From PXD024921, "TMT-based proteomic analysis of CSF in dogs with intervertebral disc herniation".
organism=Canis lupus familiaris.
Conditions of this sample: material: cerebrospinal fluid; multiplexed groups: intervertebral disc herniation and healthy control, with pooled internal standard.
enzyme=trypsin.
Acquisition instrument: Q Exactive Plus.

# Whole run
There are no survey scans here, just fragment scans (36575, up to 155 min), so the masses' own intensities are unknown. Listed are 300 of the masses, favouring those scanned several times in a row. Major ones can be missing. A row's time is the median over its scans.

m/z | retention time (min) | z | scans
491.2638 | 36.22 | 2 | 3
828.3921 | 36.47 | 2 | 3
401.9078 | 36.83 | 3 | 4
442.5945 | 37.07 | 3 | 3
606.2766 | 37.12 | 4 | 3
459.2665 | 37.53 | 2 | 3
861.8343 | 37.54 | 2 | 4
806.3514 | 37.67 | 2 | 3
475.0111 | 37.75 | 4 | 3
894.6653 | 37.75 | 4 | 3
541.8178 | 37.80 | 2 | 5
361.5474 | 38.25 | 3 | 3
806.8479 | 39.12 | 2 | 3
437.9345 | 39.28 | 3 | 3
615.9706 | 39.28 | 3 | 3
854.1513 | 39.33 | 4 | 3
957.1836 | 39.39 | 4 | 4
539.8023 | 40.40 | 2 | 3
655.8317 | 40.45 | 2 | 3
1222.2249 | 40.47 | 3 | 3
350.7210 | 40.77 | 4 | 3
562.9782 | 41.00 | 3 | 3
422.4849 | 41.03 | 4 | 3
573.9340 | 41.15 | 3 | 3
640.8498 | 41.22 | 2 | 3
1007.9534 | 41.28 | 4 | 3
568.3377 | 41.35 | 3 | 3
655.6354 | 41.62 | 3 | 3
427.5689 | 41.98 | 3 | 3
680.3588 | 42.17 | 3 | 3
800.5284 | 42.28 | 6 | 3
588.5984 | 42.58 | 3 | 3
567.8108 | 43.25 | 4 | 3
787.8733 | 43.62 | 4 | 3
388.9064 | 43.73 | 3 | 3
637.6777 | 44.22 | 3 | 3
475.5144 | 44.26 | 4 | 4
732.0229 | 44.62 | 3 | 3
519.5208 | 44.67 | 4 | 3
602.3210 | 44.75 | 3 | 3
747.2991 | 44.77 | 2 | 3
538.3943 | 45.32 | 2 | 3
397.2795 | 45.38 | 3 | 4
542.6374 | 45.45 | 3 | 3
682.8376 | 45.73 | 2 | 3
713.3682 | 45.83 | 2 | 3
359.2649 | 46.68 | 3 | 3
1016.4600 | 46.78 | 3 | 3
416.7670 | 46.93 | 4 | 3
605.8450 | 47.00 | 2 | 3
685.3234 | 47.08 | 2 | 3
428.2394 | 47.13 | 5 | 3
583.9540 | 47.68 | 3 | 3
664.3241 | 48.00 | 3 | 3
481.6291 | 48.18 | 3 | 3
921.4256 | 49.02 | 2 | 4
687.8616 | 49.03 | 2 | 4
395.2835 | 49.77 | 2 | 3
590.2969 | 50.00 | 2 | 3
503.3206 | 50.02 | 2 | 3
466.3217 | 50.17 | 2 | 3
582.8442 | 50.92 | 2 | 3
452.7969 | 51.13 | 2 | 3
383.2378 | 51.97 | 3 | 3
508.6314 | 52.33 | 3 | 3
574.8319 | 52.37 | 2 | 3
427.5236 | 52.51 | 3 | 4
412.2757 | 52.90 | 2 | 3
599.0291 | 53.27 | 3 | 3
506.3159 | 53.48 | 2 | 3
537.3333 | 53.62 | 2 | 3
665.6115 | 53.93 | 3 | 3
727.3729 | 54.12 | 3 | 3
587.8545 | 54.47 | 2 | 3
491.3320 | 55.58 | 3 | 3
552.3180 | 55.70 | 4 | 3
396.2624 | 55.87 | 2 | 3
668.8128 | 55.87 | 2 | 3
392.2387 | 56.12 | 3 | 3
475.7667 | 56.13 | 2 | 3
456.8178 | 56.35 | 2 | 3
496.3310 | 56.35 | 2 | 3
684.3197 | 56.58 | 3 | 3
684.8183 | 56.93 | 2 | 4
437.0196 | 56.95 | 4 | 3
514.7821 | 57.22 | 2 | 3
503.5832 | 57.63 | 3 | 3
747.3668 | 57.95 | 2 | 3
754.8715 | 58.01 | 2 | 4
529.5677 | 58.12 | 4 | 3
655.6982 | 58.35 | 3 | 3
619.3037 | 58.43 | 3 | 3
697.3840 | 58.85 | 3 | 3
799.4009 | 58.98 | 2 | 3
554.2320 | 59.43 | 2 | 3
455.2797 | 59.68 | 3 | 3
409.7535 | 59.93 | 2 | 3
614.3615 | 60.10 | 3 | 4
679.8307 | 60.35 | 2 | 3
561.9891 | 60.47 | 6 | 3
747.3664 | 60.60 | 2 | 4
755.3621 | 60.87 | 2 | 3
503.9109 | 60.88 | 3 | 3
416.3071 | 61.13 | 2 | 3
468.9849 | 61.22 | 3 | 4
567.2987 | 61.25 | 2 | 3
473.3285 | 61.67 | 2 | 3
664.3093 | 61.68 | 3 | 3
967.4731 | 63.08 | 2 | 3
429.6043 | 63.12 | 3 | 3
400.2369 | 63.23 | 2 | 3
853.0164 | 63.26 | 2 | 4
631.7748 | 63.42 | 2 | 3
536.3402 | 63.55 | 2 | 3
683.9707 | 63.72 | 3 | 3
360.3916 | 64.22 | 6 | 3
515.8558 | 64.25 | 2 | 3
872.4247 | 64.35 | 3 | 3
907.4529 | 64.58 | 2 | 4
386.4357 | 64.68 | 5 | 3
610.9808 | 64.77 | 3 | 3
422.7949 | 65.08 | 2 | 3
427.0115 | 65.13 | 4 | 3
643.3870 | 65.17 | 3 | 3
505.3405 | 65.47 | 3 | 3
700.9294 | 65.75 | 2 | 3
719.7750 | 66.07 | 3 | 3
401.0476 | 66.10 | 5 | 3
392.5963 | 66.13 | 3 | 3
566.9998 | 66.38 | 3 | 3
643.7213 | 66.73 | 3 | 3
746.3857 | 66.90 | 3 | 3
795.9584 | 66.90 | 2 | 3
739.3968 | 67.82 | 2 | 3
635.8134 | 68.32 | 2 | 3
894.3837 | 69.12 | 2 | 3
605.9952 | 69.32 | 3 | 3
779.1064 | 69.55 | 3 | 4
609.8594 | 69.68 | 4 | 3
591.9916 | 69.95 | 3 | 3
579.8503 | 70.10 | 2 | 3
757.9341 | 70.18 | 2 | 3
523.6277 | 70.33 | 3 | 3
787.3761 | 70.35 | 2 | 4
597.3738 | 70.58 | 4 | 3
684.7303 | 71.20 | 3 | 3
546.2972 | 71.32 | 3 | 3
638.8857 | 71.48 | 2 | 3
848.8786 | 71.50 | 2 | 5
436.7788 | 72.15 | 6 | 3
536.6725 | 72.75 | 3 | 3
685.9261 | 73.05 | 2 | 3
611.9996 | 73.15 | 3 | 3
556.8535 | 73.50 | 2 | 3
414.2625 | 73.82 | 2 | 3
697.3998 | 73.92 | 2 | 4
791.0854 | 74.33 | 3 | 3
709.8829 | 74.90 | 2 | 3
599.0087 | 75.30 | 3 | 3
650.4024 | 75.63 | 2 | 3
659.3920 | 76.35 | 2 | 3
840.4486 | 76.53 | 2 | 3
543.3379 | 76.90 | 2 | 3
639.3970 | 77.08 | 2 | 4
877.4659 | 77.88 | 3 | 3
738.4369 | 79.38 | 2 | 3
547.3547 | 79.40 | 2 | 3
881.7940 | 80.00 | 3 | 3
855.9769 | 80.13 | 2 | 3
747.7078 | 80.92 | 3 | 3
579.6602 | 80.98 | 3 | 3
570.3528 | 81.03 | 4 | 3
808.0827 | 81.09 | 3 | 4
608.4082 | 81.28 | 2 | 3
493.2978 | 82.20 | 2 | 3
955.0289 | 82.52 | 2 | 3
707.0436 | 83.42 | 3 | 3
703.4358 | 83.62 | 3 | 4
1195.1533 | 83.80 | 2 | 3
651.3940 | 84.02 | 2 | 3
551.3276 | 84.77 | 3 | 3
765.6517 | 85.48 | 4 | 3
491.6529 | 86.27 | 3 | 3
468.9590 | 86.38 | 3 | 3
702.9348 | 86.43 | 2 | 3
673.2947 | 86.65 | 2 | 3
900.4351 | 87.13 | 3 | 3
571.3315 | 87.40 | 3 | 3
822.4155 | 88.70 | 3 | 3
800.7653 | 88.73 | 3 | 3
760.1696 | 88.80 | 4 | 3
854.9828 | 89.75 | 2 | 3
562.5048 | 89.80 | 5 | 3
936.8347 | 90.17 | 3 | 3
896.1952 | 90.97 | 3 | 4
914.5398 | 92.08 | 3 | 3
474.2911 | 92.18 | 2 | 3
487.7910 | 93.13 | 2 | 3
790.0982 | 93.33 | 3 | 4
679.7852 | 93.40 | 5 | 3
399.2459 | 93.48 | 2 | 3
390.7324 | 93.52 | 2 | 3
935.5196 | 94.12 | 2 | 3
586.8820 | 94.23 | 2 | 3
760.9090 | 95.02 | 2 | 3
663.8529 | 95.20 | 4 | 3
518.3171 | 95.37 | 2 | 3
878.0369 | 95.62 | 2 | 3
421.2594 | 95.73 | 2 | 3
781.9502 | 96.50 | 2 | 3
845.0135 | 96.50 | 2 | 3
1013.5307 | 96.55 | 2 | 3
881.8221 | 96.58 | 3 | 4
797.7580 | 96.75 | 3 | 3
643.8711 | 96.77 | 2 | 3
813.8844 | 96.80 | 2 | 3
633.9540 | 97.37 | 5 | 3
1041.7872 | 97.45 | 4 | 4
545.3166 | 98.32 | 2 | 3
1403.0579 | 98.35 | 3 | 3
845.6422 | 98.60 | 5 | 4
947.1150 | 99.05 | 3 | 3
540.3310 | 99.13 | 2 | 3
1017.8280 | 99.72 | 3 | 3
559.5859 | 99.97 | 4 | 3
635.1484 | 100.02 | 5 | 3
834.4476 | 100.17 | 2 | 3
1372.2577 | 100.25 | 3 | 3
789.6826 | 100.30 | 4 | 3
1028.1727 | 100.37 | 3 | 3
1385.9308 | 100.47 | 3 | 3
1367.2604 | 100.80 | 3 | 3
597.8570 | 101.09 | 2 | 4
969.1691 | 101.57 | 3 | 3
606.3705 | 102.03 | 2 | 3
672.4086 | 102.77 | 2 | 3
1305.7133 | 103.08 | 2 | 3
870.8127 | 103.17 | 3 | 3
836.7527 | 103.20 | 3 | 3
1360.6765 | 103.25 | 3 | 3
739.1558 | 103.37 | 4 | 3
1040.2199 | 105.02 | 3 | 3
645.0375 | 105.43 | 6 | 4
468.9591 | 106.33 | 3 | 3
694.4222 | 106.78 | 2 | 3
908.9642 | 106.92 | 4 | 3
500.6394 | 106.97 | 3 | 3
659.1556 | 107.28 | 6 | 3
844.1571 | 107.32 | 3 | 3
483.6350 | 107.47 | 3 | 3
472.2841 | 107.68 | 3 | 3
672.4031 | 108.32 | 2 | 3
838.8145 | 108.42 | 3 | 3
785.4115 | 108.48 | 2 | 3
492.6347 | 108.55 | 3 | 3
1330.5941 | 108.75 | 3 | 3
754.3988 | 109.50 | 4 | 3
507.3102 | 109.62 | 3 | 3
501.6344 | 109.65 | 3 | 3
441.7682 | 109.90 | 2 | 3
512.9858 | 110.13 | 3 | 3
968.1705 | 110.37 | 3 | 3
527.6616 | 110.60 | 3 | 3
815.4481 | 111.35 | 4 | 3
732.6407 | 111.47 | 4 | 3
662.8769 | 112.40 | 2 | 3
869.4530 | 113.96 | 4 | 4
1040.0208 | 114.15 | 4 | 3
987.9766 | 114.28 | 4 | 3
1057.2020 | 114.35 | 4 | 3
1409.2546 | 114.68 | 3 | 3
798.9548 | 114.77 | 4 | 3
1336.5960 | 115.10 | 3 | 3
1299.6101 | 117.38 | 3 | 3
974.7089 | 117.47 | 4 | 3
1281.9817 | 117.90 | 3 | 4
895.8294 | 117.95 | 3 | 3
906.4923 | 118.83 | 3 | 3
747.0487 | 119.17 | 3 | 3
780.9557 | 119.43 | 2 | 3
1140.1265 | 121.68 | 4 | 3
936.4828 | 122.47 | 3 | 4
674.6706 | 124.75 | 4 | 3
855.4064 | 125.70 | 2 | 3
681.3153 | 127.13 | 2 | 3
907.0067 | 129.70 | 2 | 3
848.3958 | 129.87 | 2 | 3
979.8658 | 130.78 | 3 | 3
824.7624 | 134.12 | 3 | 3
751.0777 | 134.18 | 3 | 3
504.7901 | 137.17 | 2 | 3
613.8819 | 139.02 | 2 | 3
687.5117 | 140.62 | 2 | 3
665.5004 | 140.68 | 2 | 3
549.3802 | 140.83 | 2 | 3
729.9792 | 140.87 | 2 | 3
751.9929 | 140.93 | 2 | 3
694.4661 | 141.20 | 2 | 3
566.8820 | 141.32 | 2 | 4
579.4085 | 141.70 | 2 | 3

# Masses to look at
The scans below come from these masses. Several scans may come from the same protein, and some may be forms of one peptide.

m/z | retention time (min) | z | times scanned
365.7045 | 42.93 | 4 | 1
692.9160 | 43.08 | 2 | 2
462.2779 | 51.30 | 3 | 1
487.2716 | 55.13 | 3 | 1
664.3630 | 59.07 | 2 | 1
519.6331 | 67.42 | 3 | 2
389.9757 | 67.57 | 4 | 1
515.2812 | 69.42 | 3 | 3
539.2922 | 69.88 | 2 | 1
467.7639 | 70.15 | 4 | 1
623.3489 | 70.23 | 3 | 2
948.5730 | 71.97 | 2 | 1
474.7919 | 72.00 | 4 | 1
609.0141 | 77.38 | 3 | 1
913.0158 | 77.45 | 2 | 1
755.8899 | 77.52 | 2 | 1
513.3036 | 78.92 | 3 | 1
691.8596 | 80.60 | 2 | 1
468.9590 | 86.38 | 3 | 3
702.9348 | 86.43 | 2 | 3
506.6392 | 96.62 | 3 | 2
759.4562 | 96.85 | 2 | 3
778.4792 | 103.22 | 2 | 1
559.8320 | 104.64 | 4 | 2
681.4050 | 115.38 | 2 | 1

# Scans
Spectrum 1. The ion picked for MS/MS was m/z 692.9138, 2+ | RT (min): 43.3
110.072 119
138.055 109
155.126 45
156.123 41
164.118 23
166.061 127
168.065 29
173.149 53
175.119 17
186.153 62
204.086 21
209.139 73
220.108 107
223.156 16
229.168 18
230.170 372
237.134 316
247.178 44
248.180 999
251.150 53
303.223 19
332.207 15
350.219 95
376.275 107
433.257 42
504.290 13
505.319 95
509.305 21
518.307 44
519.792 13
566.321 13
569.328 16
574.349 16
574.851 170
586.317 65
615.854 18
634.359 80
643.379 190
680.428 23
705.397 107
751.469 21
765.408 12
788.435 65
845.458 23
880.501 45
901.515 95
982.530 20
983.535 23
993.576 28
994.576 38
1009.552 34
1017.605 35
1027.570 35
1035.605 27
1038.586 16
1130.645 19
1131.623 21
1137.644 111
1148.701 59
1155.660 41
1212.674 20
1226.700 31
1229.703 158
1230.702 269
Top candidate: [TMT6plex]-VHLTAEEK[TMT6plex]
Confidence in the match: 95%
From: Hemoglobin subunit beta (HBB, P60524) (or a close relative)
Identified fragments: 376.275 [y1 +K[TMT6plex]]; 505.319 [y2 +E]; 634.359 [y3 +E]; 705.397 [y4 +A]; 680.428 [b4]; 751.469 [b5 +A]; 880.501 [b6 +E]; 1009.552 [b7 +E]; 788.435 [y5-H2O]; 901.515 [y6-H2O]; 1038.586 [y7-H2O]; 519.792 [y7-H2O++]; 110.072 [imm H]; 230.170 [whole tag]

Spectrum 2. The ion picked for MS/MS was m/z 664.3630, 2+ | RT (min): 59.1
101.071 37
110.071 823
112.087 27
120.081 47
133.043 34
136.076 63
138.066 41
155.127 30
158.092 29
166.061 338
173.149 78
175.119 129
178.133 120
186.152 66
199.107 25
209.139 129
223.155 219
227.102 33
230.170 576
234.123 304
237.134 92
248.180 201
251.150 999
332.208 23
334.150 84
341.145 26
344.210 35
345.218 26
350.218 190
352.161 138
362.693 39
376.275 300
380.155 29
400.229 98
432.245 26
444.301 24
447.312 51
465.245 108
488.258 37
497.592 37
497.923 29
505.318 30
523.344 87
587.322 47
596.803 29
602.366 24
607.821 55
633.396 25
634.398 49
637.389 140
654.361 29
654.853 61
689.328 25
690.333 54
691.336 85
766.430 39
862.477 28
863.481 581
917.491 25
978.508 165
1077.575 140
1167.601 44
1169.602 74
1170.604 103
Top candidate: LHVDPENFK[TMT6plex]
Confidence in the match: 99%
From: Hemoglobin subunit beta (HBB, P60524) (or a close relative)
Identified fragments: 376.275 [y1 +K[TMT6plex]]; 523.344 [y2 +F]; 637.389 [y3 +N]; 766.430 [y4 +E]; 863.481 [y5 +P]; 432.245 [y5++]; 978.508 [y6 +D]; 1077.575 [y7 +V]; 607.821 [y8++ +H]; 251.150 [b2 +LH]; 350.218 [b3 +V]; 465.245 [b4 +D]; 691.336 [b6 +PE]; 332.208 [b3-H2O]; 223.155 [a2]; 199.107 [internal PE-CO]; 209.139 [internal HV-CO]; 227.102 [internal PE]; 237.134 [internal HV]; 341.145 [internal PEN]; 352.161 [internal HVD]; 110.071 [imm H]; 120.081 [imm F]; 230.170 [whole tag]

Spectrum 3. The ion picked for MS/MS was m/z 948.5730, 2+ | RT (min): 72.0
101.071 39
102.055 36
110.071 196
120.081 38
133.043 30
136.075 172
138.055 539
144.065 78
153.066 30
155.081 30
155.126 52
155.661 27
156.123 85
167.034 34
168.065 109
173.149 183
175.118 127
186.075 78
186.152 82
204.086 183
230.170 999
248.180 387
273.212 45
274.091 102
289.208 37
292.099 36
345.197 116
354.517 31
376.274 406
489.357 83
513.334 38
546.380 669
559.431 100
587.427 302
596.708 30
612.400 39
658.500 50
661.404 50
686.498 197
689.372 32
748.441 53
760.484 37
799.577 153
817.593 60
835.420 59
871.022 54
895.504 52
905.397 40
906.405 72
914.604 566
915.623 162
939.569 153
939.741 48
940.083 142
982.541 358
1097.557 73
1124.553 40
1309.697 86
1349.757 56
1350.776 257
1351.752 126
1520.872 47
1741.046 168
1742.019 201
Top candidate: [TMT6plex]-K[TMT6plex]VLN[Deamidated]SFSDGLK[TMT6plex]
Confidence in the match: 99%
From: Hemoglobin subunit beta (HBB, P60524) (or a close relative)
Identified fragments: 376.274 [y1 +K[TMT6plex]]; 489.357 [y2 +L]; 546.380 [y3 +G]; 661.404 [y4 +D]; 748.441 [y5 +S]; 895.504 [y6 +F]; 982.541 [y7 +S]; 1097.557 [y8 +N[Deamidated]]; 1309.697 [y10 +VL]; 587.427 [b1 +[TMT6plex]-K[TMT6plex]]; 686.498 [b2 +V]; 799.577 [b3 +L]; 914.604 [b4 +N[Deamidated]]; 1350.776 [b8]; 1520.872 [b10 +GL]; 559.431 [a1]; 658.500 [a2]; 939.569 [precursor-H2O++]; 120.081 [imm F]; 230.170 [whole tag]

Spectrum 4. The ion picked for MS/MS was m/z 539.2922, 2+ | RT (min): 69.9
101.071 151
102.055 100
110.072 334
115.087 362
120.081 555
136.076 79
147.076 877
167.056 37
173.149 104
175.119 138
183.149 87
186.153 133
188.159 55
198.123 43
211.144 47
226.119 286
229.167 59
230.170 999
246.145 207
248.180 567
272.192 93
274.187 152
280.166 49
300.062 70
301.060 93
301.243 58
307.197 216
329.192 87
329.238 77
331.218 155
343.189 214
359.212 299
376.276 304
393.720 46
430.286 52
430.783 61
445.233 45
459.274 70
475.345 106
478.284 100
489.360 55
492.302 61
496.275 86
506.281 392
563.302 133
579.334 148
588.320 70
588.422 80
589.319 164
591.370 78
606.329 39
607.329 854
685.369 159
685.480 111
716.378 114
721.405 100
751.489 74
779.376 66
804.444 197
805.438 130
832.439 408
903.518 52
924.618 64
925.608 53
Top candidate: [TMT6plex]-EFTPQVQ
Confidence in the match: 90%
From: Hemoglobin subunit beta (HBB, P60524) (or a close relative)
Identified fragments: 147.076 [y1 +Q]; 246.145 [y2 +V]; 359.212 [b1 +[TMT6plex]-E]; 506.281 [b2 +F]; 607.329 [b3 +T]; 832.439 [b5 +PQ]; 589.319 [b3-H2O]; 331.218 [a1]; 478.284 [a2]; 579.334 [a3]; 804.444 [a5]; 101.071 [imm Q]; 102.055 [imm E]; 120.081 [imm F]; 230.170 [whole tag]

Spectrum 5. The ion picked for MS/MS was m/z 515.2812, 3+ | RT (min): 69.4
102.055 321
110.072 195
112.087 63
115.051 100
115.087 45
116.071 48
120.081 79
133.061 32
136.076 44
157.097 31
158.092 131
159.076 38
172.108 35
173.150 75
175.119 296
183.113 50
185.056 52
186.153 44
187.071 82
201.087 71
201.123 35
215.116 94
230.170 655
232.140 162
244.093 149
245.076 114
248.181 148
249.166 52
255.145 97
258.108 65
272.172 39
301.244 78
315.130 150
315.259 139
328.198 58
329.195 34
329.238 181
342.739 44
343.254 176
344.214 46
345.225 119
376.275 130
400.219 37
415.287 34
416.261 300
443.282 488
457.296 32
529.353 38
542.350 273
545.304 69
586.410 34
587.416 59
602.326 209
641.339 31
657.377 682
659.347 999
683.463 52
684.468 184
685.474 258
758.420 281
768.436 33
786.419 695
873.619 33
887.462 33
Top candidate: [TMT6plex]-VNVDEVGGEALGR
Confidence in the match: 99%
From: Hemoglobin subunit beta (HBB, P60524) (or a close relative)
Identified fragments: 175.119 [y1 +R]; 232.140 [y2 +G]; 345.225 [y3 +L]; 416.261 [y4 +A]; 545.304 [y5 +E]; 602.326 [y6 +G]; 659.347 [y7 +G]; 758.420 [y8 +V]; 887.462 [y9 +E]; 329.238 [b1 +[TMT6plex]-V]; 443.282 [b2 +N]; 542.350 [b3 +V]; 657.377 [b4 +D]; 786.419 [b5 +E]; 158.092 [y1-NH3]; 215.116 [y2-NH3]; 328.198 [y3-NH3]; 641.339 [y7-H2O]; 301.244 [a1]; 415.287 [a2]; 115.051 [internal GG]; 157.097 [internal VG]; 159.076 [internal GE-CO]; 187.071 [internal GE]; 201.087 [internal EA]; 244.093 [internal GGE]; 245.076 [internal DE]; 258.108 [internal GEA]; 315.130 [internal GGEA]; 102.055 [imm E]; 112.087 [imm R-NH3]; 230.170 [whole tag]

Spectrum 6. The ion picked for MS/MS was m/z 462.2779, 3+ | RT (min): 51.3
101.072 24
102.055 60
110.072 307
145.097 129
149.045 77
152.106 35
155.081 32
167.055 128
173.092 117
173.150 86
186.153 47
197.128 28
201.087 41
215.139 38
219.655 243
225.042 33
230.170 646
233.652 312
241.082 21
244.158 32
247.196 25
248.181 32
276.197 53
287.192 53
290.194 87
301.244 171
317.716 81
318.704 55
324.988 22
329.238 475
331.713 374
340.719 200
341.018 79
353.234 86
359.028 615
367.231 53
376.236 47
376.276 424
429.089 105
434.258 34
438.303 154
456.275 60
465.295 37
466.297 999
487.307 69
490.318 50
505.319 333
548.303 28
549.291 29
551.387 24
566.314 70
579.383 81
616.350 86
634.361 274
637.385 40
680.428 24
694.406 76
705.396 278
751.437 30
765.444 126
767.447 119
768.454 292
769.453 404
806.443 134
The same neutral mass as scan 1, at another charge, but 8 min later. Recurring here: scan 1's b4, y1, y2, y3 and y4.
Top candidate: [TMT6plex]-VHLTAEEK[TMT6plex]
Confidence in the match: 99%
From: Hemoglobin subunit beta (HBB, P60524) (or a close relative)
Identified fragments: 376.276 [y1 +K[TMT6plex]]; 505.319 [y2 +E]; 634.361 [y3 +E]; 705.396 [y4 +A]; 806.443 [y5 +T]; 329.238 [b1 +[TMT6plex]-V]; 466.297 [b2 +H]; 233.652 [b2++]; 579.383 [b3 +L]; 290.194 [b3++]; 680.428 [b4 +T]; 340.719 [b4++]; 376.236 [b5++ +A]; 487.307 [y2-H2O]; 244.158 [y2-H2O++]; 616.350 [y3-H2O]; 331.713 [b4-H2O++]; 367.231 [b5-H2O++]; 301.244 [a1]; 438.303 [a2]; 551.387 [a3]; 456.275 [precursor-H2O+++]; 145.097 [internal TA-CO]; 155.081 [internal TA-H2O]; 173.092 [internal TA]; 197.128 [internal LT-H2O]; 201.087 [internal AE]; 215.139 [internal LT]; 102.055 [imm E]; 110.072 [imm H]; 230.170 [whole tag]

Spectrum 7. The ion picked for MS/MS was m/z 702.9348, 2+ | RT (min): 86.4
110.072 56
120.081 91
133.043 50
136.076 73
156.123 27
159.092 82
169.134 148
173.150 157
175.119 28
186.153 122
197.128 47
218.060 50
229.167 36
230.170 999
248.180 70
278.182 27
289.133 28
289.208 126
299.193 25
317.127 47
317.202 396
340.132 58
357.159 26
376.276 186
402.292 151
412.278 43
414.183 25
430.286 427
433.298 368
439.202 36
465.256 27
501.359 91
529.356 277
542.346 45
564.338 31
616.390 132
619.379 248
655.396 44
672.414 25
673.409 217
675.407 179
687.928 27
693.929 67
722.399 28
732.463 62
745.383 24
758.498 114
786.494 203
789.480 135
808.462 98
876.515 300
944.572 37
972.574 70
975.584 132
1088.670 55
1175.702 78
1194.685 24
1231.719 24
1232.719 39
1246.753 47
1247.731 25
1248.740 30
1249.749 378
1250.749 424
Top candidate: [TMT6plex]-SLVSGLWGK[TMT6plex]
Confidence in the match: 99%
From: Hemoglobin subunit beta (HBB, P60524) (or a close relative)
Identified fragments: 376.276 [y1 +K[TMT6plex]]; 433.298 [y2 +G]; 619.379 [y3 +W]; 732.463 [y4 +L]; 789.480 [y5 +G]; 876.515 [y6 +S]; 975.584 [y7 +V]; 1088.670 [y8 +L]; 317.202 [b1 +[TMT6plex]-S]; 430.286 [b2 +L]; 529.356 [b3 +V]; 616.390 [b4 +S]; 673.409 [b5 +G]; 786.494 [b6 +L]; 972.574 [b7 +W]; 412.278 [b2-H2O]; 655.396 [b5-H2O]; 289.208 [a1]; 402.292 [a2]; 501.359 [a3]; 758.498 [a6]; 944.572 [a7]; 693.929 [precursor-H2O++]; 159.092 [imm W]; 230.170 [whole tag]

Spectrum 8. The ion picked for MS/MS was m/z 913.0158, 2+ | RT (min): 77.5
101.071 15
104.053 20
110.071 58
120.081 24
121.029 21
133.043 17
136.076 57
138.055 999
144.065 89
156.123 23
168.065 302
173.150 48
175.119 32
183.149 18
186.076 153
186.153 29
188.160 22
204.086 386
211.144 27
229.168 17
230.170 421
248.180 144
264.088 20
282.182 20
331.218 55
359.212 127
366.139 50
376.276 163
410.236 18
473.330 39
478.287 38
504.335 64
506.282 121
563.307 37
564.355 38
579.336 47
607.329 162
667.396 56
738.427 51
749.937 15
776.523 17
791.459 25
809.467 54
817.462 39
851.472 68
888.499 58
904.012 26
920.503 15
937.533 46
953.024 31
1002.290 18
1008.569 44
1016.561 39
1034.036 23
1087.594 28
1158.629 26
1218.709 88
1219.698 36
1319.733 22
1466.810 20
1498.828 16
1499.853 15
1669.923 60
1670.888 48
Top candidate: [TMT6plex]-EFTPLAQAAYQK[TMT6plex]
Confidence in the match: 99%
From: a variant or close relative of Hemoglobin subunit beta (HBB, P60524)
Identified fragments: 376.276 [y1 +K[TMT6plex]]; 504.335 [y2 +Q]; 667.396 [y3 +Y]; 738.427 [y4 +A]; 809.467 [y5 +A]; 937.533 [y6 +Q]; 1008.569 [y7 +A]; 1218.709 [y9 +PL]; 1319.733 [y10 +T]; 1466.810 [y11 +F]; 359.212 [b1 +[TMT6plex]-E]; 506.282 [b2 +F]; 607.329 [b3 +T]; 817.462 [b5 +PL]; 888.499 [b6 +A]; 1016.561 [b7 +Q]; 1087.594 [b8 +A]; 1158.629 [b9 +A]; 920.503 [y6-NH3]; 331.218 [a1]; 478.287 [a2]; 579.336 [a3]; 904.012 [precursor-H2O++]; 282.182 [internal PLA]; 410.236 [internal PLAQ]; 101.071 [imm Q]; 120.081 [imm F]; 136.076 [imm Y]; 230.170 [whole tag]

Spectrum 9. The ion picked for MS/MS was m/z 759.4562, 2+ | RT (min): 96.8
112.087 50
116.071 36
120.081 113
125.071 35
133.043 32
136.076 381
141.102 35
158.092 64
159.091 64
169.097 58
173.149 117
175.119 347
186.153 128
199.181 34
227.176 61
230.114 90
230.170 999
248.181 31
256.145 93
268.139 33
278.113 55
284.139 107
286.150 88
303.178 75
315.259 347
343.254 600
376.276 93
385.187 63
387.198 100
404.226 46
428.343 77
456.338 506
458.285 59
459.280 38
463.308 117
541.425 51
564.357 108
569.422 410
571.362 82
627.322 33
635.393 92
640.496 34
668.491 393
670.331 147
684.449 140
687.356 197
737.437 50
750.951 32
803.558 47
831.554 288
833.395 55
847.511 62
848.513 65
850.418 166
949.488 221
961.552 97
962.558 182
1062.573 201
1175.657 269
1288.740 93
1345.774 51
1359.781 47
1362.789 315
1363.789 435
Top candidate: [TMT6plex]-LLIVYPWTQR
Confidence in the match: 99%
From: Hemoglobin subunit beta (HBB, P60524) (or a close relative)
Identified fragments: 175.119 [y1 +R]; 303.178 [y2 +Q]; 404.226 [y3 +T]; 687.356 [y5 +PW]; 850.418 [y6 +Y]; 949.488 [y7 +V]; 1062.573 [y8 +I]; 1175.657 [y9 +L]; 343.254 [b1 +[TMT6plex]-L]; 456.338 [b2 +L]; 569.422 [b3 +I]; 668.491 [b4 +V]; 831.554 [b5 +Y]; 158.092 [y1-NH3]; 286.150 [y2-NH3]; 387.198 [y3-NH3]; 670.331 [y5-NH3]; 833.395 [y6-NH3]; 315.259 [a1]; 428.343 [a2]; 541.425 [a3]; 640.496 [a4]; 803.558 [a5]; 199.181 [internal LI-CO]; 227.176 [internal LI]; 230.114 [internal TQ]; 256.145 [internal PW-CO]; 284.139 [internal PW]; 385.187 [internal PWT]; 112.087 [imm R-NH3]; 136.076 [imm Y]; 159.091 [imm W]; 230.170 [whole tag]

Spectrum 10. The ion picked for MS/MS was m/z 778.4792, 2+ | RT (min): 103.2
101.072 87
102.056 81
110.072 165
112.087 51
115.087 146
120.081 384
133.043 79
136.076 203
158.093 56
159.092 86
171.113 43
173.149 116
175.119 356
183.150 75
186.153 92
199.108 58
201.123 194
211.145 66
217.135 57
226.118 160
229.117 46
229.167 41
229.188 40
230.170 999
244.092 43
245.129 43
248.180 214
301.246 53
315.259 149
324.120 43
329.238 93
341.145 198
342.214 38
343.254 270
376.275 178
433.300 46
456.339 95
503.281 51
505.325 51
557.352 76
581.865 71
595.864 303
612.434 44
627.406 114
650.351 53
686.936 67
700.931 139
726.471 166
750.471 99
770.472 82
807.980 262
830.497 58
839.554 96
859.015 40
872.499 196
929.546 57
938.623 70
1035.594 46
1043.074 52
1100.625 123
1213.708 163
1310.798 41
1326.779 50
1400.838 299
Top candidate: [TMT6plex]-LLGNVLVC[Carbamidomethyl]VLAR
Confidence in the match: 99%
From: a variant or close relative of Hemoglobin subunit beta (HBB, P60524)
Identified fragments: 175.119 [y1 +R]; 830.497 [y7]; 1100.625 [y10 +GNV]; 1213.708 [y11 +L]; 343.254 [b1 +[TMT6plex]-L]; 456.339 [b2 +L]; 627.406 [b4 +GN]; 726.471 [b5 +V]; 839.554 [b6 +L]; 938.623 [b7 +V]; 1310.798 [b10 +C[Carbamidomethyl]VL]; 158.093 [y1-NH3]; 342.214 [y3-NH3]; 315.259 [a1]; 112.087 [imm R-NH3]; 133.043 [imm C(cam)]; 230.170 [whole tag]

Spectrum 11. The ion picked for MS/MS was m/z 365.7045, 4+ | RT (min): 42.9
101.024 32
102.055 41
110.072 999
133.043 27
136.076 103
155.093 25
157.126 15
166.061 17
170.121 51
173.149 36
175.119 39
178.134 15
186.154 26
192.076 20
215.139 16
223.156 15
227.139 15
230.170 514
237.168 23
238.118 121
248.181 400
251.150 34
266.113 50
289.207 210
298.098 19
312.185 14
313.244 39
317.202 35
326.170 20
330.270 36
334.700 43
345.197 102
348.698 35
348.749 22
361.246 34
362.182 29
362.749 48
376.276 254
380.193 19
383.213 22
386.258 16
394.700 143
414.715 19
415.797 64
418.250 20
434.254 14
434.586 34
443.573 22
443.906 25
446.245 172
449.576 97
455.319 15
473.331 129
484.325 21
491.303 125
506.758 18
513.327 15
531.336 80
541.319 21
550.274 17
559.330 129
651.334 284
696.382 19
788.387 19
Top candidate: [TMT6plex]-LSELHC[Carbamidomethyl]DK[TMT6plex]
Confidence in the match: 98%
From: Hemoglobin subunit beta (HBB, P60524) (or a close relative)
Identified fragments: 376.276 [y1 +K[TMT6plex]]; 491.303 [y2 +D]; 651.334 [y3 +C[Carbamidomethyl]]; 326.170 [y3++]; 788.387 [y4 +H]; 394.700 [y4++]; 559.330 [b3 +[TMT6plex]-LSE]; 506.758 [y6-H2O++]; 550.274 [y7-H2O++]; 541.319 [b3-H2O]; 531.336 [a3]; 223.156 [internal LH-CO]; 251.150 [internal LH]; 298.098 [internal HC[Carbamidomethyl]]; 362.182 [internal ELH-H2O]; 380.193 [internal ELH]; 102.055 [imm E]; 110.072 [imm H]; 133.043 [imm C(cam)]; 230.170 [whole tag]

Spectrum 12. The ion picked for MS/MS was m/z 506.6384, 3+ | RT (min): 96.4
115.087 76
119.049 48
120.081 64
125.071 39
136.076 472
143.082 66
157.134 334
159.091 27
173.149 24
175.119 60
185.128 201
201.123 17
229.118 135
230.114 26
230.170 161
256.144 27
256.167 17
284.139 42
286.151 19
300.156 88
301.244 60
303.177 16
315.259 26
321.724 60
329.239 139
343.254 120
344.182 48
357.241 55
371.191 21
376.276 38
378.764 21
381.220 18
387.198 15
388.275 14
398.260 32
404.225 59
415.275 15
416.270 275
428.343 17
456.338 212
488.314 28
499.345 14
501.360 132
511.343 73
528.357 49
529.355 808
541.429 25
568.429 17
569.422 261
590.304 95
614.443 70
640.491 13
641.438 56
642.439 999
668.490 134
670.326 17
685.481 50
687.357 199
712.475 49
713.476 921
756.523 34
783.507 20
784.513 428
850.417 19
The same neutral mass as scan 9, in a different charge state and at about the same time. Shared peaks include that scan's b2, b3, b4, y1, y2, y3, y5 and y6.
Top candidate: [TMT6plex]-LLIVYPWTQR
Confidence in the match: 99%
From: Hemoglobin subunit beta (HBB, P60524) (or a close relative)
Identified fragments: 175.119 [y1 +R]; 303.177 [y2 +Q]; 404.225 [y3 +T]; 590.304 [y4 +W]; 687.357 [y5 +P]; 344.182 [y5++]; 850.417 [y6 +Y]; 343.254 [b1 +[TMT6plex]-L]; 456.338 [b2 +L]; 569.422 [b3 +I]; 668.490 [b4 +V]; 286.151 [y2-NH3]; 387.198 [y3-NH3]; 670.326 [y5-NH3]; 315.259 [a1]; 428.343 [a2]; 541.429 [a3]; 640.491 [a4]; 136.076 [imm Y]; 159.091 [imm W]; 230.170 [whole tag]

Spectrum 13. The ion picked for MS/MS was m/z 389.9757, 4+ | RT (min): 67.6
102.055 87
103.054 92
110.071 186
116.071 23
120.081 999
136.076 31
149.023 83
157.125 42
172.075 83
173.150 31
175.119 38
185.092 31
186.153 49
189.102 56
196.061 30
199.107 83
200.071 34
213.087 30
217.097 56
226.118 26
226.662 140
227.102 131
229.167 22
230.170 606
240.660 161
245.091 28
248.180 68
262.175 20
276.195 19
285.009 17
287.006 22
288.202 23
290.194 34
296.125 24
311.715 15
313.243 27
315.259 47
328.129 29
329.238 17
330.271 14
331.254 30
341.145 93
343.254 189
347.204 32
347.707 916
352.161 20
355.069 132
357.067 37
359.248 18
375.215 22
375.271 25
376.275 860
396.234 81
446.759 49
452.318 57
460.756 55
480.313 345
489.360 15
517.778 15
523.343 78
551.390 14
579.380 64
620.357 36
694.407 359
Relative to scan 2, the neutral mass is about 229.16 Da heavier. The peaks in common include scan 2's y1 and y2. Moved by the same mass: that scan's b2 to 480.313, b3 to 579.380, b4 to 694.407.
Top candidate: [TMT6plex]-LHVDPENFK[TMT6plex]
Confidence in the match: 99%
From: Hemoglobin subunit beta (HBB, P60524) (or a close relative)
Identified fragments: 376.275 [y1 +K[TMT6plex]]; 523.343 [y2 +F]; 262.175 [y2++]; 343.254 [b1 +[TMT6plex]-L]; 480.313 [b2 +H]; 240.660 [b2++]; 579.380 [b3 +V]; 290.194 [b3++]; 694.407 [b4 +D]; 347.707 [b4++]; 396.234 [b5++ +P]; 460.756 [b6++ +E]; 517.778 [b7++ +N]; 359.248 [y1-NH3]; 620.357 [y3-NH3]; 315.259 [a1]; 452.318 [a2]; 551.390 [a3]; 185.092 [internal DP-CO]; 199.107 [internal PE-CO]; 213.087 [internal DP]; 227.102 [internal PE]; 341.145 [internal PEN]; 352.161 [internal HVD]; 102.055 [imm E]; 110.071 [imm H]; 120.081 [imm F]; 230.170 [whole tag]

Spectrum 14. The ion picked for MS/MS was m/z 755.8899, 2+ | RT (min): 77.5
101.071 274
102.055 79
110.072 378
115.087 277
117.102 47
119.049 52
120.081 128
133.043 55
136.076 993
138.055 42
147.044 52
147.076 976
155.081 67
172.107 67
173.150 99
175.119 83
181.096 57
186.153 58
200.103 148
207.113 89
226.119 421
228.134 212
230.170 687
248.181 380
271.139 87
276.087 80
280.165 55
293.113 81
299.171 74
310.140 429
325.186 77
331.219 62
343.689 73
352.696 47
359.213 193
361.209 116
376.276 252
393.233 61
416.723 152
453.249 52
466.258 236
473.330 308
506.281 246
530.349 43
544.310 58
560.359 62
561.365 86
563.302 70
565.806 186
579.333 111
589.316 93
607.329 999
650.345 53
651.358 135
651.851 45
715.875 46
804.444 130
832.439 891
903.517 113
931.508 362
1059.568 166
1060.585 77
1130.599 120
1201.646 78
Compared with scan 4, this peptide measures about 433.20 Da heavier. Shared peaks include that scan's b1, b2, b3, b5 and y1.
Top candidate: [TMT6plex]-EFTPQVQAAYQ
Confidence in the match: 99%
From: Hemoglobin subunit beta (HBB, P60524) (or a close relative)
Identified fragments: 147.076 [y1 +Q]; 310.140 [y2 +Y]; 359.213 [b1 +[TMT6plex]-E]; 506.281 [b2 +F]; 607.329 [b3 +T]; 832.439 [b5 +PQ]; 931.508 [b6 +V]; 1059.568 [b7 +Q]; 1130.599 [b8 +A]; 1201.646 [b9 +A]; 293.113 [y2-NH3]; 589.316 [b3-H2O]; 331.219 [a1]; 579.333 [a3]; 804.444 [a5]; 903.517 [a6]; 172.107 [internal QA-CO]; 200.103 [internal QA]; 226.119 [internal PQ]; 228.134 [internal QV]; 271.139 [internal QAA]; 299.171 [internal VQA]; 325.186 [internal PQV]; 101.071 [imm Q]; 102.055 [imm E]; 120.081 [imm F]; 136.076 [imm Y]; 230.170 [whole tag]

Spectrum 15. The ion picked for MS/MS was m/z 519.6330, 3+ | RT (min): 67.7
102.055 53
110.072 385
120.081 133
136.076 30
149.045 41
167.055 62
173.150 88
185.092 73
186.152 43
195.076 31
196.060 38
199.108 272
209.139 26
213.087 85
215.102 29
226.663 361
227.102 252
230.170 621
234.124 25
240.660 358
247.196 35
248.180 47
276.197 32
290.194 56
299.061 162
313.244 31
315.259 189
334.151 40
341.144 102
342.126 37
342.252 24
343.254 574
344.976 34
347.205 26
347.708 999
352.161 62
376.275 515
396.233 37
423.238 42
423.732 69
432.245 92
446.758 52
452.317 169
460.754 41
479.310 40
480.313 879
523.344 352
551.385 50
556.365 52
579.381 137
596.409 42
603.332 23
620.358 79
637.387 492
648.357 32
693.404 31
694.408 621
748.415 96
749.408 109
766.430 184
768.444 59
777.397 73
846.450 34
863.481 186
Same neutral mass as scan 13, at another charge and at about the same time. Shared peaks include that scan's b3, b3++, b4, b4++, b5++, b6++, y1 and y2.
Top candidate: [TMT6plex]-LHVDPENFK[TMT6plex]
Confidence in the match: 99%
From: Hemoglobin subunit beta (HBB, P60524) (or a close relative)
Identified fragments: 376.275 [y1 +K[TMT6plex]]; 523.344 [y2 +F]; 637.387 [y3 +N]; 766.430 [y4 +E]; 863.481 [y5 +P]; 432.245 [y5++]; 343.254 [b1 +[TMT6plex]-L]; 480.313 [b2 +H]; 240.660 [b2++]; 579.381 [b3 +V]; 290.194 [b3++]; 694.408 [b4 +D]; 347.708 [b4++]; 396.233 [b5++ +P]; 460.754 [b6++ +E]; 620.358 [y3-NH3]; 748.415 [y4-H2O]; 749.408 [y4-NH3]; 846.450 [y5-NH3]; 423.238 [y5-H2O++]; 423.732 [y5-NH3++]; 315.259 [a1]; 452.317 [a2]; 551.385 [a3]; 185.092 [internal DP-CO]; 199.108 [internal PE-CO]; 213.087 [internal DP]; 215.102 [internal VD]; 227.102 [internal PE]; 341.144 [internal PEN]; 352.161 [internal HVD]; 102.055 [imm E]; 110.072 [imm H]; 120.081 [imm F]; 230.170 [whole tag]

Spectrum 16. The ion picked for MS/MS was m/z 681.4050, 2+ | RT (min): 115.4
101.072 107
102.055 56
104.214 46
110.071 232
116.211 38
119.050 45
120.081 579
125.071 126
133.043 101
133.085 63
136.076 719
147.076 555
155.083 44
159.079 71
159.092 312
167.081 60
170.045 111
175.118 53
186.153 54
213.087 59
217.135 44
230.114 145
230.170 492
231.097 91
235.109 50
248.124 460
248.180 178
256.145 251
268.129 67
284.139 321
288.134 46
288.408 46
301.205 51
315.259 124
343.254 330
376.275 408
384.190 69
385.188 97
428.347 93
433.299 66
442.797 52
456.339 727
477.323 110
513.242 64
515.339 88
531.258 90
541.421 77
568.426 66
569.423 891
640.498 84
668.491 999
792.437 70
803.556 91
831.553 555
Relative to scan 12, this peptide measures about 156.10 Da lighter. Recurring here: that scan's b1, b2, b3 and b4. Moved by the same mass: scan 12's y2 to 147.076 (y1 here), y3 to 248.124 (y2 here), y5 to 531.258 (y4 here).
Top candidate: [TMT6plex]-LLIVYPWTQ
Confidence in the match: 99%
From: Hemoglobin subunit beta (HBB, P60524) (or a close relative)
Identified fragments: 147.076 [y1 +Q]; 248.124 [y2 +T]; 531.258 [y4 +PW]; 343.254 [b1 +[TMT6plex]-L]; 456.339 [b2 +L]; 569.423 [b3 +I]; 668.491 [b4 +V]; 831.553 [b5 +Y]; 230.114 [y2-H2O]; 231.097 [y2-NH3]; 513.242 [y4-H2O]; 315.259 [a1]; 428.347 [a2]; 640.498 [a4]; 803.556 [a5]; 256.145 [internal PW-CO]; 284.139 [internal PW]; 288.134 [internal WT]; 385.188 [internal PWT]; 101.072 [imm Q]; 136.076 [imm Y]; 159.092 [imm W]; 230.170 [whole tag]

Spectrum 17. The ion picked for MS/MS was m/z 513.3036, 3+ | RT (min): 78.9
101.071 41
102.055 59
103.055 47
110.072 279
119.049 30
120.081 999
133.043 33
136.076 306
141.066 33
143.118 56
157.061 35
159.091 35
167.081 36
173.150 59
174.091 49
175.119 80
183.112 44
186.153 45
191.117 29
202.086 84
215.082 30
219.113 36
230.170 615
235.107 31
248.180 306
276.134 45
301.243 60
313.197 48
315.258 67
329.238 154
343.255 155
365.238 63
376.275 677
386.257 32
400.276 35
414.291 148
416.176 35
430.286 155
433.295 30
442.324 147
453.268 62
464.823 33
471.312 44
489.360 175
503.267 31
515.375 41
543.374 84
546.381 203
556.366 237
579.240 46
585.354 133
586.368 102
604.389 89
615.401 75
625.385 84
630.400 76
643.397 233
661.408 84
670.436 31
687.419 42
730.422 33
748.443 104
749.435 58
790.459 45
Relative to scan 3, the neutral mass is about 358.24 Da lighter. Recurring here: that scan's y1, y2, y3, y4 and y5. Moved by the same mass: scan 3's b4 to 556.366 (b3 here).
Top candidate: [TMT6plex]-VLNSFSDGLK[TMT6plex]
Confidence in the match: 99%
From: Hemoglobin subunit beta (HBB, P60524) (or a close relative)
Identified fragments: 376.275 [y1 +K[TMT6plex]]; 489.360 [y2 +L]; 546.381 [y3 +G]; 661.408 [y4 +D]; 748.443 [y5 +S]; 329.238 [b1 +[TMT6plex]-V]; 442.324 [b2 +L]; 556.366 [b3 +N]; 643.397 [b4 +S]; 790.459 [b5 +F]; 730.422 [y5-H2O]; 625.385 [b4-H2O]; 301.243 [a1]; 615.401 [a4]; 235.107 [internal SF]; 120.081 [imm F]; 230.170 [whole tag]

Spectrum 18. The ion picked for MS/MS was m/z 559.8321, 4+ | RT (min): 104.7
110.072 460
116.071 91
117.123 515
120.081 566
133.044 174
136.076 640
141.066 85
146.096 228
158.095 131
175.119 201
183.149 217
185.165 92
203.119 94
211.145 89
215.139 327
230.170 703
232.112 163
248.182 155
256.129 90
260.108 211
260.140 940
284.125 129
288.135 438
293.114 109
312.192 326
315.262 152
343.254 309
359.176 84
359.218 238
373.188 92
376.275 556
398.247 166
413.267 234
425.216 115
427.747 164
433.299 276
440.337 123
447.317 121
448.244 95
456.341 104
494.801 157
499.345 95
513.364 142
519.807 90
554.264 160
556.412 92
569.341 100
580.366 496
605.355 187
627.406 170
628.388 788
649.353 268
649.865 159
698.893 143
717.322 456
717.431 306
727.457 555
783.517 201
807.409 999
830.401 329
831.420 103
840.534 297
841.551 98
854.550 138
Top candidate: [TMT6plex]-LLGN[Deamidated]VLVC[Carbamidomethyl]VLAHHFGK[TMT6plex]
Confidence in the match: 98%
From: Hemoglobin subunit beta (HBB, P60524) (or a close relative)
Identified fragments: 376.275 [y1 +K[TMT6plex]]; 433.299 [y2 +G]; 580.366 [y3 +F]; 717.431 [y4 +H]; 359.218 [y4++]; 427.747 [y5++ +H]; 519.807 [y7++ +LA]; 569.341 [y8++ +V]; 649.353 [y9++ +C[Carbamidomethyl]]; 698.893 [y10++ +V]; 343.254 [b1 +[TMT6plex]-L]; 456.341 [b2 +L]; 513.364 [b3 +G]; 628.388 [b4 +N[Deamidated]]; 727.457 [b5 +V]; 840.534 [b6 +L]; 315.262 [a1]; 359.176 [internal VC[Carbamidomethyl]V]; 110.072 [imm H]; 120.081 [imm F]; 133.044 [imm C(cam)]; 230.170 [whole tag]

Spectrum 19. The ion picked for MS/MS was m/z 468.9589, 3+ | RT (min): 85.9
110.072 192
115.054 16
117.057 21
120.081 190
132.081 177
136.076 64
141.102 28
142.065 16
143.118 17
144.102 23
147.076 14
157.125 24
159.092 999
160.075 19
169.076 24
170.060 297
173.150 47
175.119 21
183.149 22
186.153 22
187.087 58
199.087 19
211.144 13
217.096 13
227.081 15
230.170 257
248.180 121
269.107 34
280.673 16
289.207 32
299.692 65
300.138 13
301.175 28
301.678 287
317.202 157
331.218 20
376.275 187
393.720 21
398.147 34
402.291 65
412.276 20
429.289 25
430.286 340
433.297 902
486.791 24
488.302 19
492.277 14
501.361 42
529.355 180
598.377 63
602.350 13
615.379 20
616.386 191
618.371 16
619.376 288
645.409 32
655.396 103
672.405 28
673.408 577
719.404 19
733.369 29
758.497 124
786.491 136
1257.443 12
Same neutral mass as scan 7, at another charge. The peaks in common include that scan's b2, b3, b4, b5, b6, y1, y2 and y3.
Top candidate: [TMT6plex]-SLVSGLWGK[TMT6plex]
Confidence in the match: 99%
From: Hemoglobin subunit beta (HBB, P60524) (or a close relative)
Identified fragments: 376.275 [y1 +K[TMT6plex]]; 433.297 [y2 +G]; 619.376 [y3 +W]; 317.202 [b1 +[TMT6plex]-S]; 430.286 [b2 +L]; 529.355 [b3 +V]; 616.386 [b4 +S]; 673.408 [b5 +G]; 786.491 [b6 +L]; 602.350 [y3-NH3]; 301.678 [y3-NH3++]; 412.276 [b2-H2O]; 598.377 [b4-H2O]; 655.396 [b5-H2O]; 289.207 [a1]; 402.291 [a2]; 501.361 [a3]; 645.409 [a5]; 758.497 [a6]; 159.092 [imm W]; 230.170 [whole tag]

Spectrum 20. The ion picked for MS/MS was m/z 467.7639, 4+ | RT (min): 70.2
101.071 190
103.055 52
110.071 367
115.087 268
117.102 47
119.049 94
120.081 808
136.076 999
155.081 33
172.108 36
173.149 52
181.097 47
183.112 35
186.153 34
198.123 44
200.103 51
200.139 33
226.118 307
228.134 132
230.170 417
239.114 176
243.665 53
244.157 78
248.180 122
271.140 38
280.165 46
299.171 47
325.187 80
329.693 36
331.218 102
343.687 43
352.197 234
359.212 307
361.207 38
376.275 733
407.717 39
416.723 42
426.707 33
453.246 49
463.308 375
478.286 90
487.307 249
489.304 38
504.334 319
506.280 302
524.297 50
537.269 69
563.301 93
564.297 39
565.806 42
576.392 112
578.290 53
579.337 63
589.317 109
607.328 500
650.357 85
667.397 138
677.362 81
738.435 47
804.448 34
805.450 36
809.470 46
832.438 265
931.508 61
Against scan 14, this peptide measures about 357.26 Da heavier. Shared peaks include that scan's b1, b2, b3, b5 and b6. Moved by the same mass: scan 14's y1 to 504.334 (y2 here), y2 to 667.397 (y3 here).
Top candidate: [TMT6plex]-EFTPQVQAAYQK[TMT6plex]
Confidence in the match: 99%
From: Hemoglobin subunit beta (HBB, P60524) (or a close relative)
Identified fragments: 376.275 [y1 +K[TMT6plex]]; 504.334 [y2 +Q]; 667.397 [y3 +Y]; 738.435 [y4 +A]; 809.470 [y5 +A]; 359.212 [b1 +[TMT6plex]-E]; 506.280 [b2 +F]; 607.328 [b3 +T]; 832.438 [b5 +PQ]; 931.508 [b6 +V]; 487.307 [y2-NH3]; 244.157 [y2-NH3++]; 361.207 [y4-NH3++]; 589.317 [b3-H2O]; 331.218 [a1]; 478.286 [a2]; 579.337 [a3]; 804.448 [a5]; 172.108 [internal QA-CO]; 198.123 [internal PQ-CO]; 200.103 [internal QA]; 200.139 [internal QV-CO]; 226.118 [internal PQ]; 228.134 [internal QV]; 271.140 [internal QAA]; 299.171 [internal VQA]; 325.187 [internal PQV]; 453.246 [internal PQVQ]; 101.071 [imm Q]; 120.081 [imm F]; 136.076 [imm Y]; 230.170 [whole tag]

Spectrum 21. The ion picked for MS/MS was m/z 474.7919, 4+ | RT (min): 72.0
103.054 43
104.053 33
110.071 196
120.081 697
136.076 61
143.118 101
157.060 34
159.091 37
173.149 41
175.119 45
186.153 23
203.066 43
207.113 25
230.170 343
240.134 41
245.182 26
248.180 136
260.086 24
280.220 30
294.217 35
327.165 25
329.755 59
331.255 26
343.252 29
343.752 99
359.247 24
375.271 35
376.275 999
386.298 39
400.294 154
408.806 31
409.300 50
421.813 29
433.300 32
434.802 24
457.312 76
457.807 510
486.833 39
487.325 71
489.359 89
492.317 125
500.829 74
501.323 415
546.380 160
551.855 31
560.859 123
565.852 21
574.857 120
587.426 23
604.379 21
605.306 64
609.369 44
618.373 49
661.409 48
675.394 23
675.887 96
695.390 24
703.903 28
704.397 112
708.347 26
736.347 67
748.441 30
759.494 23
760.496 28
Same neutral mass as scan 3, at another charge and at about the same time. Recurring here: that scan's b1, y1, y2, y3, y4 and y5.
Top candidate: [TMT6plex]-K[TMT6plex]VLN[Deamidated]SFSDGLK[TMT6plex]
Confidence in the match: 98%
From: Hemoglobin subunit beta (HBB, P60524) (or a close relative)
Identified fragments: 376.275 [y1 +K[TMT6plex]]; 489.359 [y2 +L]; 245.182 [y2++]; 546.380 [y3 +G]; 661.409 [y4 +D]; 748.441 [y5 +S]; 587.426 [b1 +[TMT6plex]-K[TMT6plex]]; 294.217 [b1++]; 343.752 [b2++ +V]; 400.294 [b3++ +L]; 457.807 [b4++ +N[Deamidated]]; 501.323 [b5++ +S]; 574.857 [b6++ +F]; 618.373 [b7++ +S]; 675.887 [b8++ +D]; 704.397 [b9++ +G]; 359.247 [y1-NH3]; 492.317 [b5-H2O++]; 565.852 [b6-H2O++]; 609.369 [b7-H2O++]; 695.390 [b9-H2O++]; 203.066 [internal N[Deamidated]S]; 260.086 [internal SDG]; 120.081 [imm F]; 230.170 [whole tag]

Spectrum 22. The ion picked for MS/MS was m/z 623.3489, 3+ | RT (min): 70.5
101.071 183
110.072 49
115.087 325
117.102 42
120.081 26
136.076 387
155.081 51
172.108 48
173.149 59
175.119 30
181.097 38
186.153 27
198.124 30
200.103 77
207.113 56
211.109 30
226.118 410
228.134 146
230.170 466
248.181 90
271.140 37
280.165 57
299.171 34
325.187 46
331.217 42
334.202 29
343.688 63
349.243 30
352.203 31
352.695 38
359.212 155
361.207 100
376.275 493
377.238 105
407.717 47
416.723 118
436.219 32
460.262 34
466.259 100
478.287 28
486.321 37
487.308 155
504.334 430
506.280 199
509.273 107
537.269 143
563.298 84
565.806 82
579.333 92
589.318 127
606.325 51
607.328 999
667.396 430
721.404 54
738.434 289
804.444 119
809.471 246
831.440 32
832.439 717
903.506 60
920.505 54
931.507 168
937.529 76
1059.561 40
The same neutral mass as scan 20, in a different charge state and at about the same time. The peaks in common include scan 20's b3, b5, b6, y1, y2, y3, y4 and y5.
Top candidate: [TMT6plex]-EFTPQVQAAYQK[TMT6plex]
Confidence in the match: 99%
From: Hemoglobin subunit beta (HBB, P60524) (or a close relative)
Identified fragments: 376.275 [y1 +K[TMT6plex]]; 504.334 [y2 +Q]; 667.396 [y3 +Y]; 334.202 [y3++]; 738.434 [y4 +A]; 809.471 [y5 +A]; 937.529 [y6 +Q]; 359.212 [b1 +[TMT6plex]-E]; 506.280 [b2 +F]; 607.328 [b3 +T]; 832.439 [b5 +PQ]; 931.507 [b6 +V]; 1059.561 [b7 +Q]; 486.321 [y2-H2O]; 487.308 [y2-NH3]; 721.404 [y4-NH3]; 361.207 [y4-NH3++]; 920.505 [y6-NH3]; 589.318 [b3-H2O]; 331.217 [a1]; 478.287 [a2]; 579.333 [a3]; 804.444 [a5]; 172.108 [internal QA-CO]; 198.124 [internal PQ-CO]; 200.103 [internal QA]; 226.118 [internal PQ]; 228.134 [internal QV]; 271.140 [internal QAA]; 299.171 [internal VQA]; 325.187 [internal PQV]; 101.071 [imm Q]; 120.081 [imm F]; 136.076 [imm Y]; 230.170 [whole tag]

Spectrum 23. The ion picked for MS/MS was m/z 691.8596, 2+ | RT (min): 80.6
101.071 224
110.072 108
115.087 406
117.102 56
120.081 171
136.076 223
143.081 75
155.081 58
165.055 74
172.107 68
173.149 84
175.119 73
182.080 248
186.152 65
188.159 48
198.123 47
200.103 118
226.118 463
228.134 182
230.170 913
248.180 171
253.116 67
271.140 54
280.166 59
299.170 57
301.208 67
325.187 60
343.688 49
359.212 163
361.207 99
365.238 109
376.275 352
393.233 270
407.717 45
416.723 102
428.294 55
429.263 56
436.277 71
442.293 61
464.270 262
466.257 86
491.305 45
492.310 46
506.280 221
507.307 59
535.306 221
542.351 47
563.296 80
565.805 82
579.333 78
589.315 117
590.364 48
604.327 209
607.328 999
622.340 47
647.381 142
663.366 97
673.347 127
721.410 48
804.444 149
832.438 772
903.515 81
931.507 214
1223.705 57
Against scan 14, this peptide measures about 128.06 Da lighter. Recurring here: scan 14's b1, b2, b3, b5 and b6. Moved by the same mass: that scan's y2 to 182.080 (y1 here).
Top candidate: [TMT6plex]-EFTPQVQAAY
Confidence in the match: 99%
From: Hemoglobin subunit beta (HBB, P60524) (or a close relative)
Identified fragments: 182.080 [y1 +Y]; 253.116 [y2 +A]; 359.212 [b1 +[TMT6plex]-E]; 506.280 [b2 +F]; 607.328 [b3 +T]; 832.438 [b5 +PQ]; 931.507 [b6 +V]; 589.315 [b3-H2O]; 579.333 [a3]; 804.444 [a5]; 903.515 [a6]; 271.140 [internal QAA]; 299.170 [internal VQA]; 325.187 [internal PQV]; 101.071 [imm Q]; 120.081 [imm F]; 136.076 [imm Y]; 230.170 [whole tag]

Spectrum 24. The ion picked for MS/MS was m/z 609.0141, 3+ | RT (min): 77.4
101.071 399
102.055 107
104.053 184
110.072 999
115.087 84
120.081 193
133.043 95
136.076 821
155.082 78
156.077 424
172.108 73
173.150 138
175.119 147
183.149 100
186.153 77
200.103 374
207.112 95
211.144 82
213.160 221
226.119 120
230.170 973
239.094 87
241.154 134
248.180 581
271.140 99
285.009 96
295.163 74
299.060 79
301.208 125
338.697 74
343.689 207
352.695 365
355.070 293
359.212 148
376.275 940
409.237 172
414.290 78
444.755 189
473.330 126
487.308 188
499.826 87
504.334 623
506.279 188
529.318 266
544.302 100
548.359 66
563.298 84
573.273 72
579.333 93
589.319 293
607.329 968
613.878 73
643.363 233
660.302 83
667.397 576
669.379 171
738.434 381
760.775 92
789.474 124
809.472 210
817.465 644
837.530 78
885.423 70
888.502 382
Same neutral mass as scan 8, in a different charge state and at about the same time. Shared peaks include that scan's b3, b5, b6, y1, y2, y3, y4 and y5.
Top candidate: [TMT6plex]-EFTPLAQAAYQK[TMT6plex]
Confidence in the match: 99%
From: a variant or close relative of Hemoglobin subunit beta (HBB, P60524)
Identified fragments: 376.275 [y1 +K[TMT6plex]]; 504.334 [y2 +Q]; 667.397 [y3 +Y]; 738.434 [y4 +A]; 809.472 [y5 +A]; 359.212 [b1 +[TMT6plex]-E]; 506.279 [b2 +F]; 607.329 [b3 +T]; 817.465 [b5 +PL]; 888.502 [b6 +A]; 487.308 [y2-NH3]; 589.319 [b3-H2O]; 579.333 [a3]; 789.474 [a5]; 172.108 [internal AQ-CO]; 183.149 [internal PL-CO]; 200.103 [internal AQ]; 211.144 [internal PL]; 271.140 [internal AQA]; 101.071 [imm Q]; 102.055 [imm E]; 120.081 [imm F]; 136.076 [imm Y]; 230.170 [whole tag]

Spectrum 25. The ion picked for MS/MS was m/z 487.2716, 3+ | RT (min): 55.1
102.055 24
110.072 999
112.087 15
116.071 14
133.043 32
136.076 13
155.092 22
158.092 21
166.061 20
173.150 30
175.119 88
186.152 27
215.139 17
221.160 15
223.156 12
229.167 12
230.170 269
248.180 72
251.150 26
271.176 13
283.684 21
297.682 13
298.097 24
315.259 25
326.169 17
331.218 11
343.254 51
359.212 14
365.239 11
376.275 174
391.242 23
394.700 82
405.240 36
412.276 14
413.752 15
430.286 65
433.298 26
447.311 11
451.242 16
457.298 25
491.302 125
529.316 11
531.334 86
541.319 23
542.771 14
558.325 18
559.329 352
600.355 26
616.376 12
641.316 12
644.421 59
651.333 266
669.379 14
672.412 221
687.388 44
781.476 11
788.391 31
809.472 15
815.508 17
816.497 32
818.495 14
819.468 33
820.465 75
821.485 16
Same neutral mass as scan 11, in a different charge state, but 12 min later. Recurring here: that scan's b3, y1, y2, y3, y3++, y4 and y4++.
Top candidate: [TMT6plex]-LSELHC[Carbamidomethyl]DK[TMT6plex]
Confidence in the match: 99%
From: Hemoglobin subunit beta (HBB, P60524) (or a close relative)
Identified fragments: 376.275 [y1 +K[TMT6plex]]; 491.302 [y2 +D]; 651.333 [y3 +C[Carbamidomethyl]]; 326.169 [y3++]; 788.391 [y4 +H]; 394.700 [y4++]; 451.242 [y5++ +L]; 343.254 [b1 +[TMT6plex]-L]; 430.286 [b2 +S]; 559.329 [b3 +E]; 672.412 [b4 +L]; 809.472 [b5 +H]; 405.240 [b5++]; 542.771 [b7++ +C[Carbamidomethyl]D]; 412.276 [b2-H2O]; 541.319 [b3-H2O]; 315.259 [a1]; 531.334 [a3]; 644.421 [a4]; 781.476 [a5]; 223.156 [internal LH-CO]; 251.150 [internal LH]; 298.097 [internal HC[Carbamidomethyl]]; 102.055 [imm E]; 110.072 [imm H]; 133.043 [imm C(cam)]; 230.170 [whole tag]

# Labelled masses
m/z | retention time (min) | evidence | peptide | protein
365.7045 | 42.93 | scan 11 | [TMT6plex]-LSELHC[Carbamidomethyl]DK[TMT6plex] | HBB (or a close relative)
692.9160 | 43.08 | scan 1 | [TMT6plex]-VHLTAEEK[TMT6plex] | HBB (or a close relative)
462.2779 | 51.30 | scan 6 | [TMT6plex]-VHLTAEEK[TMT6plex] | HBB (or a close relative)
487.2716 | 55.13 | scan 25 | [TMT6plex]-LSELHC[Carbamidomethyl]DK[TMT6plex] | HBB (or a close relative)
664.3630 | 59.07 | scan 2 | LHVDPENFK[TMT6plex] | HBB (or a close relative)
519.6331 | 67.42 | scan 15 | [TMT6plex]-LHVDPENFK[TMT6plex] | HBB (or a close relative)
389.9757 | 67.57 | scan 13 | [TMT6plex]-LHVDPENFK[TMT6plex] | HBB (or a close relative)
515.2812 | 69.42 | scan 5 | [TMT6plex]-VNVDEVGGEALGR | HBB (or a close relative)
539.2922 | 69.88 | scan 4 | [TMT6plex]-EFTPQVQ | HBB (or a close relative)
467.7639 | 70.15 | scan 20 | [TMT6plex]-EFTPQVQAAYQK[TMT6plex] | HBB (or a close relative)
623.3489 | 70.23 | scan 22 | [TMT6plex]-EFTPQVQAAYQK[TMT6plex] | HBB (or a close relative)
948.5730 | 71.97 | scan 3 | [TMT6plex]-K[TMT6plex]VLN[Deamidated]SFSDGLK[TMT6plex] | HBB (or a close relative)
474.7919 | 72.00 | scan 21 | [TMT6plex]-K[TMT6plex]VLN[Deamidated]SFSDGLK[TMT6plex] | HBB (or a close relative)
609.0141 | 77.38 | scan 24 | [TMT6plex]-EFTPLAQAAYQK[TMT6plex] | a variant or close relative of HBB
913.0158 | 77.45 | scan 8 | [TMT6plex]-EFTPLAQAAYQK[TMT6plex] | a variant or close relative of HBB
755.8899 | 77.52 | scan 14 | [TMT6plex]-EFTPQVQAAYQ | HBB (or a close relative)
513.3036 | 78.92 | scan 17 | [TMT6plex]-VLNSFSDGLK[TMT6plex] | HBB (or a close relative)
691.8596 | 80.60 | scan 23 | [TMT6plex]-EFTPQVQAAY | HBB (or a close relative)
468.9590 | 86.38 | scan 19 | [TMT6plex]-SLVSGLWGK[TMT6plex] | HBB (or a close relative)
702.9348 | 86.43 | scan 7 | [TMT6plex]-SLVSGLWGK[TMT6plex] | HBB (or a close relative)
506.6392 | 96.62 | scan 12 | [TMT6plex]-LLIVYPWTQR | HBB (or a close relative)
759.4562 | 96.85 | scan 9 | [TMT6plex]-LLIVYPWTQR | HBB (or a close relative)
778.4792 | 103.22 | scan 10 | [TMT6plex]-LLGNVLVC[Carbamidomethyl]VLAR | a variant or close relative of HBB
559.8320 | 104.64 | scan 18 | [TMT6plex]-LLGN[Deamidated]VLVC[Carbamidomethyl]VLAHHFGK[TMT6plex] | HBB (or a close relative)
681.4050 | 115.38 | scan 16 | [TMT6plex]-LLIVYPWTQ | HBB (or a close relative)

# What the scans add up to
- Scans 1, 2, 3, 4, 5, 6, 7, 8, 9, 10, 11, 12, 13, 14, 15, 16, 17, 18, 19, 20, 21, 22, 23, 24 and 25: 16 peptides of Hemoglobin subunit beta (HBB, P60524) or of its close relatives.